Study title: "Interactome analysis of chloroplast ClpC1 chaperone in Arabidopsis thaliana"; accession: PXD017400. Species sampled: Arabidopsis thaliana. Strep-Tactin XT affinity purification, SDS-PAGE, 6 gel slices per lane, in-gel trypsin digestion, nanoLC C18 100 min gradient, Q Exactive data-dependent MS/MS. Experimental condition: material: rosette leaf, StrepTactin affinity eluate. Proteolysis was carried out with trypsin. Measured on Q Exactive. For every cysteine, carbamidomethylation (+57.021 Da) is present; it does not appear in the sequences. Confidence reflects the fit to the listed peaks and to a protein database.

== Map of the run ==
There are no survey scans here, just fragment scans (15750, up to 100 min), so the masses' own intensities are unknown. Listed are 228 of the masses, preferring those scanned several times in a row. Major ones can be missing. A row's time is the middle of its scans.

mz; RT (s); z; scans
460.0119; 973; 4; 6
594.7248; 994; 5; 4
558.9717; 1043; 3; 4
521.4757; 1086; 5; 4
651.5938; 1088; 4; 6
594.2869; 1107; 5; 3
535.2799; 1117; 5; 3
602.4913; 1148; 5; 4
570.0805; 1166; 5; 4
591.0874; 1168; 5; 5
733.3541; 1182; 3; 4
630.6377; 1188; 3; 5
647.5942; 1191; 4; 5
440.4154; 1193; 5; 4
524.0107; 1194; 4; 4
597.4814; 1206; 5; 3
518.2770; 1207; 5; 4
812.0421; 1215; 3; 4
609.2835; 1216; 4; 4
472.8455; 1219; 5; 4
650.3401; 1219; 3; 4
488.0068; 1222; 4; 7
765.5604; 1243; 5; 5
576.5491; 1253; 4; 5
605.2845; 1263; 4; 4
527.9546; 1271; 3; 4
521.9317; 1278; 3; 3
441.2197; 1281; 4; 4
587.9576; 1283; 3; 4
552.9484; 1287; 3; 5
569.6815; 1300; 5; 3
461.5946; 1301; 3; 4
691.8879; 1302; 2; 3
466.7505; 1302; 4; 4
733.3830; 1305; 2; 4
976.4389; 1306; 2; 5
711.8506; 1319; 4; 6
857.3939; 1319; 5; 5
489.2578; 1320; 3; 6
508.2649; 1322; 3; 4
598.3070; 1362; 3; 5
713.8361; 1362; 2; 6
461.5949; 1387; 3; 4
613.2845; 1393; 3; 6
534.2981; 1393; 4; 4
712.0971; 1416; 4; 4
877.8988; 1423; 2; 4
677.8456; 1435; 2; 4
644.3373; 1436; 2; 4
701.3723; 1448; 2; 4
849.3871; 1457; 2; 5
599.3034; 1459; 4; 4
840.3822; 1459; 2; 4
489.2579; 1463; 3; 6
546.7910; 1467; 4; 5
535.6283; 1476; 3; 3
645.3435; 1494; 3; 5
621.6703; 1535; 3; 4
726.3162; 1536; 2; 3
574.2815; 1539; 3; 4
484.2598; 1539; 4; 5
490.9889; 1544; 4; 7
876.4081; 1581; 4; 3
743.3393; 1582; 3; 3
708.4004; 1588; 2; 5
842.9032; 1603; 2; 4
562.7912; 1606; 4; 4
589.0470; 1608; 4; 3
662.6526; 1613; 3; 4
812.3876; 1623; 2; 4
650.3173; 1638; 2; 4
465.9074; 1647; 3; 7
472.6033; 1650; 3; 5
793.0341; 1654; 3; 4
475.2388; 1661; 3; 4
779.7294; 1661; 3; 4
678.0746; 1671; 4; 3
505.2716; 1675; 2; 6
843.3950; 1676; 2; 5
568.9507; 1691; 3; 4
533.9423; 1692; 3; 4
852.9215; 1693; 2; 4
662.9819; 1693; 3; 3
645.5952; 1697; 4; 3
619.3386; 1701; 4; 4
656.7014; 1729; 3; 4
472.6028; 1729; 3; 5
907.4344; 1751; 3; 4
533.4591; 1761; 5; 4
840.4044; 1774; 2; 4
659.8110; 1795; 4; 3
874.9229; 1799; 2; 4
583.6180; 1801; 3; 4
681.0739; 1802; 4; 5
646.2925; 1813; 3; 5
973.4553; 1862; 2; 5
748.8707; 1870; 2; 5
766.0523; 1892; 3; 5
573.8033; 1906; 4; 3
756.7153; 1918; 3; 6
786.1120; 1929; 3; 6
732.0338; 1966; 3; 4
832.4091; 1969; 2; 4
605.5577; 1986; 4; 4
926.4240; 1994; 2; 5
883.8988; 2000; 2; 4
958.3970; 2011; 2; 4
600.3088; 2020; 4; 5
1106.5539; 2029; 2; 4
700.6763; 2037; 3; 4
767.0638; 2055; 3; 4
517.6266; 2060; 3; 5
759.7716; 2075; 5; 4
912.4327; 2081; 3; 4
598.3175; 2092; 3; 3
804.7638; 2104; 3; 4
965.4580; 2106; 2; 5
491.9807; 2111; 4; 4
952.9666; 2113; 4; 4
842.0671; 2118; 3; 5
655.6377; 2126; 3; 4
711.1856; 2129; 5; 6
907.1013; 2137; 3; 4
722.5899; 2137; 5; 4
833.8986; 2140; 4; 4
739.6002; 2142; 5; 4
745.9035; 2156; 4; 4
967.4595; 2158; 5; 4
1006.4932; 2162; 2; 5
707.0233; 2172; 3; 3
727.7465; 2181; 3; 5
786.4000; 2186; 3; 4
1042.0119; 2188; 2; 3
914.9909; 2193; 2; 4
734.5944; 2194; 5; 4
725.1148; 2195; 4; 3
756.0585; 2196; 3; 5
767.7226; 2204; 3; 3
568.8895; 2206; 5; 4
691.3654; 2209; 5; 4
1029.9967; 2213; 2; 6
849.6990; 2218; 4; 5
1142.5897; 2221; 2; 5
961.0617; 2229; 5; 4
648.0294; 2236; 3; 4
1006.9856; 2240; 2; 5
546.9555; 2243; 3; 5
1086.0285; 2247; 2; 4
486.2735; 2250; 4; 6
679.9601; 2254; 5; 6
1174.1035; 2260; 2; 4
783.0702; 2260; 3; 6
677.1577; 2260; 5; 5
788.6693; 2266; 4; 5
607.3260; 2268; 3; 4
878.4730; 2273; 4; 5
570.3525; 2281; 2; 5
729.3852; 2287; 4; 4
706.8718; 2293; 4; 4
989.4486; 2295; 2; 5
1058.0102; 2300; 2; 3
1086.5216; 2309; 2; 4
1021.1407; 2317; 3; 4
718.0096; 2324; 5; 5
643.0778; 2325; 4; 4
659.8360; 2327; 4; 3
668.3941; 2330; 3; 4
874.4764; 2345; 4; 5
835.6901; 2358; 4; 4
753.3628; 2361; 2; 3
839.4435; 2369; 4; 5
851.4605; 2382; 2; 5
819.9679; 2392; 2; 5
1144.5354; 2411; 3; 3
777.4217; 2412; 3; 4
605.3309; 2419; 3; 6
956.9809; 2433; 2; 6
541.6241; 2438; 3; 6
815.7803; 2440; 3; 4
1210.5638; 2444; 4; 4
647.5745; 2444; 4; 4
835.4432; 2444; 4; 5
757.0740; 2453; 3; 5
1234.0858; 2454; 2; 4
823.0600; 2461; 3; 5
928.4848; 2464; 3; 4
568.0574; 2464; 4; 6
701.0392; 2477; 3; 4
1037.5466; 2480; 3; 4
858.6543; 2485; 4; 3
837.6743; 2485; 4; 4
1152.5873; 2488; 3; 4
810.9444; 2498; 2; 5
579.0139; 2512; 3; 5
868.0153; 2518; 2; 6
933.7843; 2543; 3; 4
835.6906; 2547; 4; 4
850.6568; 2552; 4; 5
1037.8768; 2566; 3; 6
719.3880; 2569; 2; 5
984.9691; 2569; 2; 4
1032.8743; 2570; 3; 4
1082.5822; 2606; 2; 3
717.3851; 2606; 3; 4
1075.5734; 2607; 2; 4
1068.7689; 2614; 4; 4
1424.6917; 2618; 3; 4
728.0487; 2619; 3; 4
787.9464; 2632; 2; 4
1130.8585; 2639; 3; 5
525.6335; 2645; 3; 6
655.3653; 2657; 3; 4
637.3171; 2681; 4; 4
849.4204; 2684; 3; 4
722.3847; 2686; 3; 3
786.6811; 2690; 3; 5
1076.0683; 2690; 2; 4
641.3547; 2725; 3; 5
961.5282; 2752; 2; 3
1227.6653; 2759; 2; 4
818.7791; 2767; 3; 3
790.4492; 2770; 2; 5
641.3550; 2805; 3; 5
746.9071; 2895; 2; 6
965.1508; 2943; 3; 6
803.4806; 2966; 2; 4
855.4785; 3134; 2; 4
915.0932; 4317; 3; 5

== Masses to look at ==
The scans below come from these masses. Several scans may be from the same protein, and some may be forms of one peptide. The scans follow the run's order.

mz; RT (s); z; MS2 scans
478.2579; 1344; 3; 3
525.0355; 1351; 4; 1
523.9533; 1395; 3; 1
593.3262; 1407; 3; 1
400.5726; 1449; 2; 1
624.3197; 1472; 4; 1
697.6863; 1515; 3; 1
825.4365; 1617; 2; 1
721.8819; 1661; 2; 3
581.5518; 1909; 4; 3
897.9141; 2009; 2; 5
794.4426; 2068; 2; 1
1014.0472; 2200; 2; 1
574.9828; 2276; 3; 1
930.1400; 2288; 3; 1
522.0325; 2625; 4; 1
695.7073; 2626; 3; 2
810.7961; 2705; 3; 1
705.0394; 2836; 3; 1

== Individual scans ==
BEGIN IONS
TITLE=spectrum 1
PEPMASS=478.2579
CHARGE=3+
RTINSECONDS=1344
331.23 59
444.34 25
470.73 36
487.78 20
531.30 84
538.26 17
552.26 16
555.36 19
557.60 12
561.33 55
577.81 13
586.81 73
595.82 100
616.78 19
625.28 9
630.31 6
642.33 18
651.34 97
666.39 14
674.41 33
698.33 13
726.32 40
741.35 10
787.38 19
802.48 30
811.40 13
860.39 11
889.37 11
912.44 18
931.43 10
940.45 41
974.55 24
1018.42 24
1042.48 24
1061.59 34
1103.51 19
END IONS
Explained peaks:
y3 +ALK: 331.23
y5 +TE: 561.33
y6 +I: 674.41
y9 +GDK: 974.55
y9++: 487.78
y10 +S: 1061.59
y10++: 531.30
y11++ +E: 595.82
y11-H2O++: 586.81
y12-H2O++: 651.34
b7-H2O: 741.35
First choice: LEESGDKITEALK
Probability correct: 99%
Other possibilities: nothing close
From: Uncharacterized protein At3g49140 (At3g49140, Q0WMN5)

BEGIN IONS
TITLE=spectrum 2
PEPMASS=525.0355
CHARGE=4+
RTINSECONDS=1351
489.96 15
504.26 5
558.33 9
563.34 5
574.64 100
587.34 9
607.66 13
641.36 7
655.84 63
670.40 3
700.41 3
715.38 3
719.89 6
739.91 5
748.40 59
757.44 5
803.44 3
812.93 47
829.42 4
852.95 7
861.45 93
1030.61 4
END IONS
Explained peaks:
y6: 715.38
y7 +N: 829.42
y11++: 655.84
y12++ +K: 719.89
y13++ +G: 748.40
y14++ +E: 812.93
y15++ +P: 861.45
y15+++: 574.64
y16+++ +V: 607.66
b15-H2O++: 852.95
First choice: IYVPEGKPLRDNPNESLR
Probability correct: 90%
Other possibilities: nothing close
From: Pyruvate decarboxylase 2 (PDC2, Q9FFT4)

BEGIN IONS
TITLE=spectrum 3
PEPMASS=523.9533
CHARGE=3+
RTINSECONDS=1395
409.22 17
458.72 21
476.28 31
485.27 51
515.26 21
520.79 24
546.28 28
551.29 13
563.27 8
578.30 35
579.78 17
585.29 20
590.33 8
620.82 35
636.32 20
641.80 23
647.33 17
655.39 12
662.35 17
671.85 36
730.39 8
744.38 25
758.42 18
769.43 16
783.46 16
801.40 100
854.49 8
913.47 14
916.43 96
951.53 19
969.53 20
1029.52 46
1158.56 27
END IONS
Explained peaks:
y3 +FSR: 409.22
y4 +H: 546.28
y5 +T: 647.33
y6 +P: 744.38
y7 +G: 801.40
y8 +D: 916.43
y8++: 458.72
y9 +I: 1029.52
y9++: 515.26
y10 +E: 1158.56
y10++: 579.78
y11++ +L: 636.32
y12++ +A: 671.85
First choice: KVALEIDGPTHFSR
Probability correct: 99%
Other possibilities: nothing close
From: RAP domain-containing protein, chloroplastic (RAP, Q8VZE7)

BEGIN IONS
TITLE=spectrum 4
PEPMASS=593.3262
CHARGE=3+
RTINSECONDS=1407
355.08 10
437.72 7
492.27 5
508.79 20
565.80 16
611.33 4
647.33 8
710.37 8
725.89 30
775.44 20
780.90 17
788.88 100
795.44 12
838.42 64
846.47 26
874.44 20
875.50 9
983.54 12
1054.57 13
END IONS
Explained peaks:
y7: 775.44
y8 +A: 846.47
y9 +H: 983.54
y9++: 492.27
y10 +A: 1054.57
y14++: 725.89
b6: 611.33
b8 +IA: 795.44
y15-H2O++: 780.90
First choice: KAQPDAIAHASAEIISR
Probability correct: 90%
Other possibilities: nothing close
From: Uncharacterized protein At3g49140 (At3g49140, Q0WMN5)

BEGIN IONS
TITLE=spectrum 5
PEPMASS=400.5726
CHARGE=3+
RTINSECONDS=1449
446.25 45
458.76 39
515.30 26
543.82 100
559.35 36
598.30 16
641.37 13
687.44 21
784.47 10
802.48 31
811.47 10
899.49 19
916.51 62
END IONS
Explained peaks:
y5: 559.35
y6 +K: 687.44
y7 +D: 802.48
y8 +N: 916.51
y8++: 458.76
y9++ +L: 515.30
y10++ +G: 543.82
b6: 641.37
b8 +IG: 811.47
y7-H2O: 784.47
y8-NH3: 899.49
First choice: LGLNDKIGLEK
Probability correct: 99%
Other possibilities: nothing close
From: AP-2 complex subunit mu (AP2M, O23140)

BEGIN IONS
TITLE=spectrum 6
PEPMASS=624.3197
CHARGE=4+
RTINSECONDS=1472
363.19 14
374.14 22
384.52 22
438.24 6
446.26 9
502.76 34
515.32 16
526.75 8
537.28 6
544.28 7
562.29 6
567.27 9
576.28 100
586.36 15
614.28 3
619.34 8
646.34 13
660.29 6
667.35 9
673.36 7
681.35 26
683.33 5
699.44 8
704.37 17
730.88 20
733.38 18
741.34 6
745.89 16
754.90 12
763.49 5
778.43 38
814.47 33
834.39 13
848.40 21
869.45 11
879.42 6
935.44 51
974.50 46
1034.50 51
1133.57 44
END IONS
Explained peaks:
y4: 446.26
y6 +AE: 646.34
y7 +S: 733.38
y8 +D: 848.40
y9 +S: 935.44
y10 +V: 1034.50
y11 +V: 1133.57
b7: 778.43
b8++ +P: 438.24
b9++ +E: 502.76
b10++ +M(ox): 576.28
b10+++: 384.52
b12++ +PL: 681.35
b13++ +V: 730.88
b10-H2O++: 567.27
internal PEM(ox): 374.14
First choice: GHKIENVPEM(ox)PLVVSDSAEAVEK
Probability correct: 99%
Other possibilities: nothing close
From: Large ribosomal subunit protein uL4z (RPL4A, Q9SF40) (or a close relative)
Likely also present: SSVCDIAPTGLK [z=2] - y5 515.32, y6 586.36, y7 699.44, y8 814.47, y9 974.50

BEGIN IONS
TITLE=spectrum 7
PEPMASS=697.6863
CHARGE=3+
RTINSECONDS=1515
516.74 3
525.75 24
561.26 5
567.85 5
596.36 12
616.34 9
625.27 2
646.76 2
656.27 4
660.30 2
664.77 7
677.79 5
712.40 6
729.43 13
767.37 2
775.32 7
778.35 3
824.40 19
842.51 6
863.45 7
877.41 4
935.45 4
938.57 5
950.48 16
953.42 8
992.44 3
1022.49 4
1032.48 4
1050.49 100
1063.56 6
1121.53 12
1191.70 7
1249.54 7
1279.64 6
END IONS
Explained peaks:
y5: 616.34
y6 +L: 729.43
y7 +I: 842.51
b7: 778.35
b8 +V: 877.41
b9 +D: 992.44
b11 +EQ: 1249.54
b11++: 625.27
y6-NH3: 712.40
First choice: GQM(ox)STKEVDEQILNIQNK
Probability correct: 90%
Other possibilities: nothing close
From: Tubulin beta-5 chain (TUBB5, P29513)
Likely also present: LSELSSSQVDSLK [z=2] - y8 863.45, y9 950.48, y10 1063.56, y12 1279.64

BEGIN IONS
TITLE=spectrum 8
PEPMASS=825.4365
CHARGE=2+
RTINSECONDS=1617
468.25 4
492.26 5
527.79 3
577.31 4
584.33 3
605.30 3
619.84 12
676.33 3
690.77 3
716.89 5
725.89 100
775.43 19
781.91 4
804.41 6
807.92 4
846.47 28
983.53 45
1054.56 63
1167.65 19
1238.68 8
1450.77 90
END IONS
Compared with scan 4, this peptide measures about 128.10 Da lighter. Recurring here: that scan's y7, y8, y9, y9++, y10 and y14++.
Explained peaks:
y7: 775.43
y8 +A: 846.47
y9 +H: 983.53
y9++: 492.26
y10 +A: 1054.56
y10++: 527.79
y11 +I: 1167.65
y11++: 584.33
y12 +A: 1238.68
y12++: 619.84
y14 +PD: 1450.77
y14++: 725.89
b8: 804.41
y14-H2O++: 716.89
internal PDAIAH: 605.30
First choice: AQPDAIAHASAEIISR
Probability correct: 90%
Other possibilities: nothing close
From: Uncharacterized protein At3g49140 (At3g49140, Q0WMN5)

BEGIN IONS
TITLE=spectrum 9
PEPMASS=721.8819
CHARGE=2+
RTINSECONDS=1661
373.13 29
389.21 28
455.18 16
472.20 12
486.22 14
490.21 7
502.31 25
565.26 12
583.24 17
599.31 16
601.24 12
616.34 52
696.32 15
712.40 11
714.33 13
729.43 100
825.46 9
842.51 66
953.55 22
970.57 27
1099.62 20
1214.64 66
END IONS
Against scan 7, this peptide measures about 648.29 Da lighter. The peaks in common include that scan's y5, y6 and y7. Shifted by that mass: scan 7's b11 to 601.24 (b5 here).
Explained peaks:
y3 +QNK: 389.21
y5 +NI: 616.34
y6 +L: 729.43
y7 +I: 842.51
y8 +Q: 970.57
y9 +E: 1099.62
y10 +D: 1214.64
b5: 601.24
b6 +I: 714.33
y5-NH3: 599.31
y6-NH3: 712.40
y8-NH3: 953.55
b4-H2O: 455.18
b5-H2O: 583.24
b6-H2O: 696.32
internal VDEQ: 472.20
internal DEQI: 486.22
First choice: EVDEQILNIQNK
Probability correct: 99%
Other possibilities: nothing close
From: Tubulin beta-5 chain (TUBB5, P29513)

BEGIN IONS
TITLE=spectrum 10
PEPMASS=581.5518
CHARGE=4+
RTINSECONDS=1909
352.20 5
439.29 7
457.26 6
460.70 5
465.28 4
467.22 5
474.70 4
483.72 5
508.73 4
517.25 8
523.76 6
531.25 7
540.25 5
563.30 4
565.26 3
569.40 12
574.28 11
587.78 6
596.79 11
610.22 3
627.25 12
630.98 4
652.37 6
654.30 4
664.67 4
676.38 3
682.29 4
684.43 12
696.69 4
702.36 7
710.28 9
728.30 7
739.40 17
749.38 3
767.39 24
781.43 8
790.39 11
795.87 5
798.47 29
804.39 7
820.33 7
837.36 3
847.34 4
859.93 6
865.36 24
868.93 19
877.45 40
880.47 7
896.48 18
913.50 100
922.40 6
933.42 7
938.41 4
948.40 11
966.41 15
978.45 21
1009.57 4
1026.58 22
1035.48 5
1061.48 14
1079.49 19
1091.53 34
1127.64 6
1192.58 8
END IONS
Explained peaks: nothing assigned
First choice: no confident match

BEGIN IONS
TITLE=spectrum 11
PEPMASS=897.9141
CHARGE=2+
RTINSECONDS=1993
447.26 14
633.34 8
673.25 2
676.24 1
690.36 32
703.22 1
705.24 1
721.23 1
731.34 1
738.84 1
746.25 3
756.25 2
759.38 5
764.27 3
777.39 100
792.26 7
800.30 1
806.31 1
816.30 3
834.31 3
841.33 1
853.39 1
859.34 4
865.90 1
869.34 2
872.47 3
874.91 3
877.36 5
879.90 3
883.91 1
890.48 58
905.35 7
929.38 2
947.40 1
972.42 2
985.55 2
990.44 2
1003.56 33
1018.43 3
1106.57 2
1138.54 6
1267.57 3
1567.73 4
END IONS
Explained peaks: nothing assigned
First choice: unknown

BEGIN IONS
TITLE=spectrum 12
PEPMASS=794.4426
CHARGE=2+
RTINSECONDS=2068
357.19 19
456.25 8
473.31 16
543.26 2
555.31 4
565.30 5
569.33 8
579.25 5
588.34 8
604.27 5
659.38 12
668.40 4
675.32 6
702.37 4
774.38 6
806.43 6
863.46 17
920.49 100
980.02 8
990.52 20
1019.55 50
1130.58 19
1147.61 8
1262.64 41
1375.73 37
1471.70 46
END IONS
Explained peaks:
y5: 473.31
y6 +D: 588.34
y7 +A: 659.38
y8 +F: 806.43
y9 +G: 863.46
y10 +G: 920.49
y11 +V: 1019.55
y12 +Q: 1147.61
y13 +D: 1262.64
y14 +L: 1375.73
b5: 569.33
b6 +V: 668.40
y12-NH3: 1130.58
y12-H2O++: 565.30
internal LDQV: 456.25
First choice: VILDQVGGFADGVAVK
Probability correct: 99%
Other possibilities: nothing close
From: Threonine dehydratase biosynthetic, chloroplastic (OMR1, Q9ZSS6)

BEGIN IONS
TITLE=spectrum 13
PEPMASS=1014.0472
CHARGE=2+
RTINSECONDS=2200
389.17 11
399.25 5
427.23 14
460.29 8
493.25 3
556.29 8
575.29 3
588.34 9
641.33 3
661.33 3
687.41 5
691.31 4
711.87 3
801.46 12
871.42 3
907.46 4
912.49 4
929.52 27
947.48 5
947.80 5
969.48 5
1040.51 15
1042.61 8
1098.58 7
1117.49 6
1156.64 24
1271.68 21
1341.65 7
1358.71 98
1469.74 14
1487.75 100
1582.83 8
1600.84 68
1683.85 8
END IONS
Explained peaks:
y4: 460.29
y5 +Q: 588.34
y6 +V: 687.41
y7 +N: 801.46
y8 +Q: 929.52
y9 +L: 1042.61
y10 +N: 1156.64
y11 +D: 1271.68
y12 +S: 1358.71
y13 +E: 1487.75
y14 +L: 1600.84
b10: 1098.58
y8-NH3: 912.49
y12-NH3: 1341.65
y13-H2O: 1469.74
y14-H2O: 1582.83
First choice: LAEILESDNLQNVQALTR
Probability correct: 99%
Other possibilities: nothing close
From: UTP:RNA uridylyltransferase 1 (URT1, O64642)

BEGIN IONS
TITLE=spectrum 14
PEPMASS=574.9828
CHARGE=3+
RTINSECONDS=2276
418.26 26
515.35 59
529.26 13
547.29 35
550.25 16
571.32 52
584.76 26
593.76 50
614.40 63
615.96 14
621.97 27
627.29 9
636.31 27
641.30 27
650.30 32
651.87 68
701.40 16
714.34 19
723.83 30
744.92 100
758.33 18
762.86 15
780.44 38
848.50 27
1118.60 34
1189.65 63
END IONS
Explained peaks:
y9: 1118.60
y10 +A: 1189.65
y11++ +I: 651.87
y12++ +V: 701.40
y13++ +S: 744.92
y14++ +A: 780.44
First choice: YASVIAEILREETTK
Probability correct: 90%
Other possibilities: nothing close
From: Lycopene epsilon cyclase, chloroplastic (LUT2, Q38932)

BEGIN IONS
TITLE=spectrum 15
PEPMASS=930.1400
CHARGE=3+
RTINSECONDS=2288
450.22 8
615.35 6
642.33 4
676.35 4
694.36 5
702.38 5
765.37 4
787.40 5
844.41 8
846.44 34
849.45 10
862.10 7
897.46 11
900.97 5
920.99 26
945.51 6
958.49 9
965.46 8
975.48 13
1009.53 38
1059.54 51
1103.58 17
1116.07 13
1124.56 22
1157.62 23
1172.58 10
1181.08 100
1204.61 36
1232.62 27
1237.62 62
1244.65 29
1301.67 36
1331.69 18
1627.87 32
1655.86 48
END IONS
Explained peaks:
y4: 450.22
y7 +PWL: 846.44
y8 +E: 975.48
y9 +K: 1103.58
y10 +E: 1232.62
y11 +V: 1331.69
y13++ +EL: 787.40
y15++ +LN: 900.97
y16++ +D: 958.49
y18++ +TT: 1059.54
y20++ +NE: 1181.08
y21++ +I: 1237.62
y22++ +Q: 1301.67
y20-NH3++: 1172.58
b21-H2O++: 1204.61
First choice: SVQINETTDLNELVEKEPWLSSEK
Probability correct: 99%
Other possibilities: nothing close
From: ATP-citrate synthase alpha chain protein 1 (ACLA-1, Q9SGY2)

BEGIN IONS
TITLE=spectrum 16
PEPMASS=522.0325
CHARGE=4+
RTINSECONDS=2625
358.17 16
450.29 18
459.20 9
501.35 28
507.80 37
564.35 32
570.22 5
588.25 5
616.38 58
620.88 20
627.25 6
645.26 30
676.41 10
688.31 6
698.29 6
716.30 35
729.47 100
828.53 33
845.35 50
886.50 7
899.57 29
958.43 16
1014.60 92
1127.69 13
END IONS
Explained peaks:
y4: 501.35
y5 +D: 616.38
y6 +L: 729.47
y7 +V: 828.53
y8 +A: 899.57
y8++: 450.29
y9 +D: 1014.60
y9++: 507.80
y10 +I: 1127.69
y10++: 564.35
y11++ +L: 620.88
b4: 459.20
b5 +E: 588.25
b6 +G: 645.26
b7 +A: 716.30
b8 +E: 845.35
b9 +L: 958.43
y12-H2O++: 676.41
b6-H2O: 627.25
b7-H2O: 698.29
a7: 688.31
First choice: GHYTEGAELIDAVLDVVRK
Probability correct: 98%
Other possibilities: nothing close
From: Tubulin beta-5 chain (TUBB5, P29513) (or a close relative)

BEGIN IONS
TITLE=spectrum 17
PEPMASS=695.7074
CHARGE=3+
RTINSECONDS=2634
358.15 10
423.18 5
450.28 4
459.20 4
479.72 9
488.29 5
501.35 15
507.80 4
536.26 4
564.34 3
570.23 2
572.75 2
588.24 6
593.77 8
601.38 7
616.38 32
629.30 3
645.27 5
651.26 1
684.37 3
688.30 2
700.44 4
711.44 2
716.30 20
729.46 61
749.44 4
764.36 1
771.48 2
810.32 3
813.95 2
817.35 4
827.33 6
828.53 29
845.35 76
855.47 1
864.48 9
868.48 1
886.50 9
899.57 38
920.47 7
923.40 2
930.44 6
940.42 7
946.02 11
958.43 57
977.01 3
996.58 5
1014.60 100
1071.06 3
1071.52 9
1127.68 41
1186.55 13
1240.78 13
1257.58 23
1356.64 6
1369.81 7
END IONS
The same neutral mass as scan 16, at another charge and at about the same time. Shared peaks include scan 16's y4, y5, y6, y7, y8, y9, y9++ and y10.
Explained peaks:
y4: 501.35
y5 +D: 616.38
y6 +L: 729.46
y7 +V: 828.53
y8 +A: 899.57
y9 +D: 1014.60
y9++: 507.80
y10 +I: 1127.68
y11 +L: 1240.78
y12 +E: 1369.81
y14++ +GA: 749.44
y15++ +E: 813.95
y16++ +T: 864.48
y17++ +Y: 946.02
b3 +GHY: 358.15
b4 +T: 459.20
b5 +E: 588.24
b6 +G: 645.27
b7 +A: 716.30
b8 +E: 845.35
b8++: 423.18
b9 +L: 958.43
b9++: 479.72
b10 +I: 1071.52
b10++: 536.26
b11 +D: 1186.55
b11++: 593.77
b12 +A: 1257.58
b12++: 629.30
b13 +V: 1356.64
y6-H2O: 711.44
y9-H2O: 996.58
y16-H2O++: 855.47
b5-H2O: 570.23
b8-H2O: 827.33
b9-H2O: 940.42
a8: 817.35
a9: 930.44
First choice: GHYTEGAELIDAVLDVVRK
Probability correct: 99%
Other possibilities: nothing close
From: Tubulin beta-5 chain (TUBB5, P29513) (or a close relative)

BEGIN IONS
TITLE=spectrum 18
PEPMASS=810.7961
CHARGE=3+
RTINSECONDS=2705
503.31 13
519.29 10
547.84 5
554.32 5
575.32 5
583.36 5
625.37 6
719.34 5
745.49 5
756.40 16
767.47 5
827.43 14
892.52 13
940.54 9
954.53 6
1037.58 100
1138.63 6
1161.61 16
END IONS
Explained peaks:
y7: 756.40
y8 +A: 827.43
y9 +L: 940.54
y10 +P: 1037.58
y10++: 519.29
b6: 625.37
b9-H2O: 892.52
First choice: LVNQVALATLAAEVPLAGENALPR
Probability correct: 60%
Other possibilities: nothing close
From: Beta-amylase 1, chloroplastic (BAM1, Q9LIR6), if the peptide is right

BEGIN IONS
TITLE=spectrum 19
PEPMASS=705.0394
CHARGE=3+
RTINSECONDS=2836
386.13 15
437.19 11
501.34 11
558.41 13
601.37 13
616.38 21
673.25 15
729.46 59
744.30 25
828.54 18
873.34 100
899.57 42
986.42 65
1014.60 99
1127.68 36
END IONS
Compared with scan 16, this peptide measures about 28.00 Da heavier. Shared peaks include that scan's y4, y5, y6, y7, y8, y9 and y10. Moved by the same mass: scan 16's b6 to 673.25, b7 to 744.30, b8 to 873.34, b9 to 986.42.
Explained peaks:
y4: 501.34
y5 +D: 616.38
y6 +L: 729.46
y7 +V: 828.54
y8 +A: 899.57
y9 +D: 1014.60
y10 +I: 1127.68
b6: 673.25
b7 +A: 744.30
b8 +E: 873.34
b9 +L: 986.42
First choice: (fo)-GHYTEGAELIDAVLDVVRK
Probability correct: 70%
Other possibilities: GHYT(fo)EGAELIDAVLDVVRK (confidence 10%)
The site of the modification is ambiguous.
From: Tubulin beta-5 chain (TUBB5, P29513) (or a close relative)

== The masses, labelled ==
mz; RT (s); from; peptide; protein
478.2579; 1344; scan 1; LEESGDKITEALK; At3g49140
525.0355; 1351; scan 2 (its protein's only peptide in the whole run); IYVPEGKPLRDNPNESLR; PDC2 (rests on one peptide)
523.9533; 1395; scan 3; KVALEIDGPTHFSR; RAP
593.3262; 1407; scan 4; KAQPDAIAHASAEIISR; At3g49140
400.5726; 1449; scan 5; LGLNDKIGLEK; AP2M
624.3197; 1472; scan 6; GHKIENVPEM(ox)PLVVSDSAEAVEK; RPL4A (or a close relative)
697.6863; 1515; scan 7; GQM(ox)STKEVDEQILNIQNK; TUBB5
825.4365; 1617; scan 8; AQPDAIAHASAEIISR; At3g49140
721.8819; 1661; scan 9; EVDEQILNIQNK; TUBB5
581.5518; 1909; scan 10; unknown; -
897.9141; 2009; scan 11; unknown; -
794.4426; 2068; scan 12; VILDQVGGFADGVAVK; OMR1
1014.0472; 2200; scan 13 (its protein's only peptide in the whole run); LAEILESDNLQNVQALTR; URT1 (rests on one peptide)
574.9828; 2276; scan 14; YASVIAEILREETTK; LUT2
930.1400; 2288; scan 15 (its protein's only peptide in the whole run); SVQINETTDLNELVEKEPWLSSEK; ACLA-1 (rests on one peptide)
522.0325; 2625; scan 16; GHYTEGAELIDAVLDVVRK; TUBB5 (or a close relative)
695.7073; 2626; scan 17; GHYTEGAELIDAVLDVVRK; TUBB5 (or a close relative)
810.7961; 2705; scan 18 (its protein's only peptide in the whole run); LVNQVALATLAAEVPLAGENALPR (uncertain); BAM1, if the peptide is right (rests on one peptide)
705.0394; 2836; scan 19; (fo)-GHYTEGAELIDAVLDVVRK (site uncertain); TUBB5 (or a close relative)

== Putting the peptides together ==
- Scans 1, 4 and 8: 3 peptides of Uncharacterized protein At3g49140 (At3g49140, Q0WMN5). These scans cover residues 398-427 of its 499 residues.
- Scans 7, 9, 16, 17 and 19: 3 peptides of Tubulin beta-5 chain (TUBB5, P29513). These scans cover residues 105-123 and 320-337 of its 449 residues. 1 of the peptides could also come from a close relative.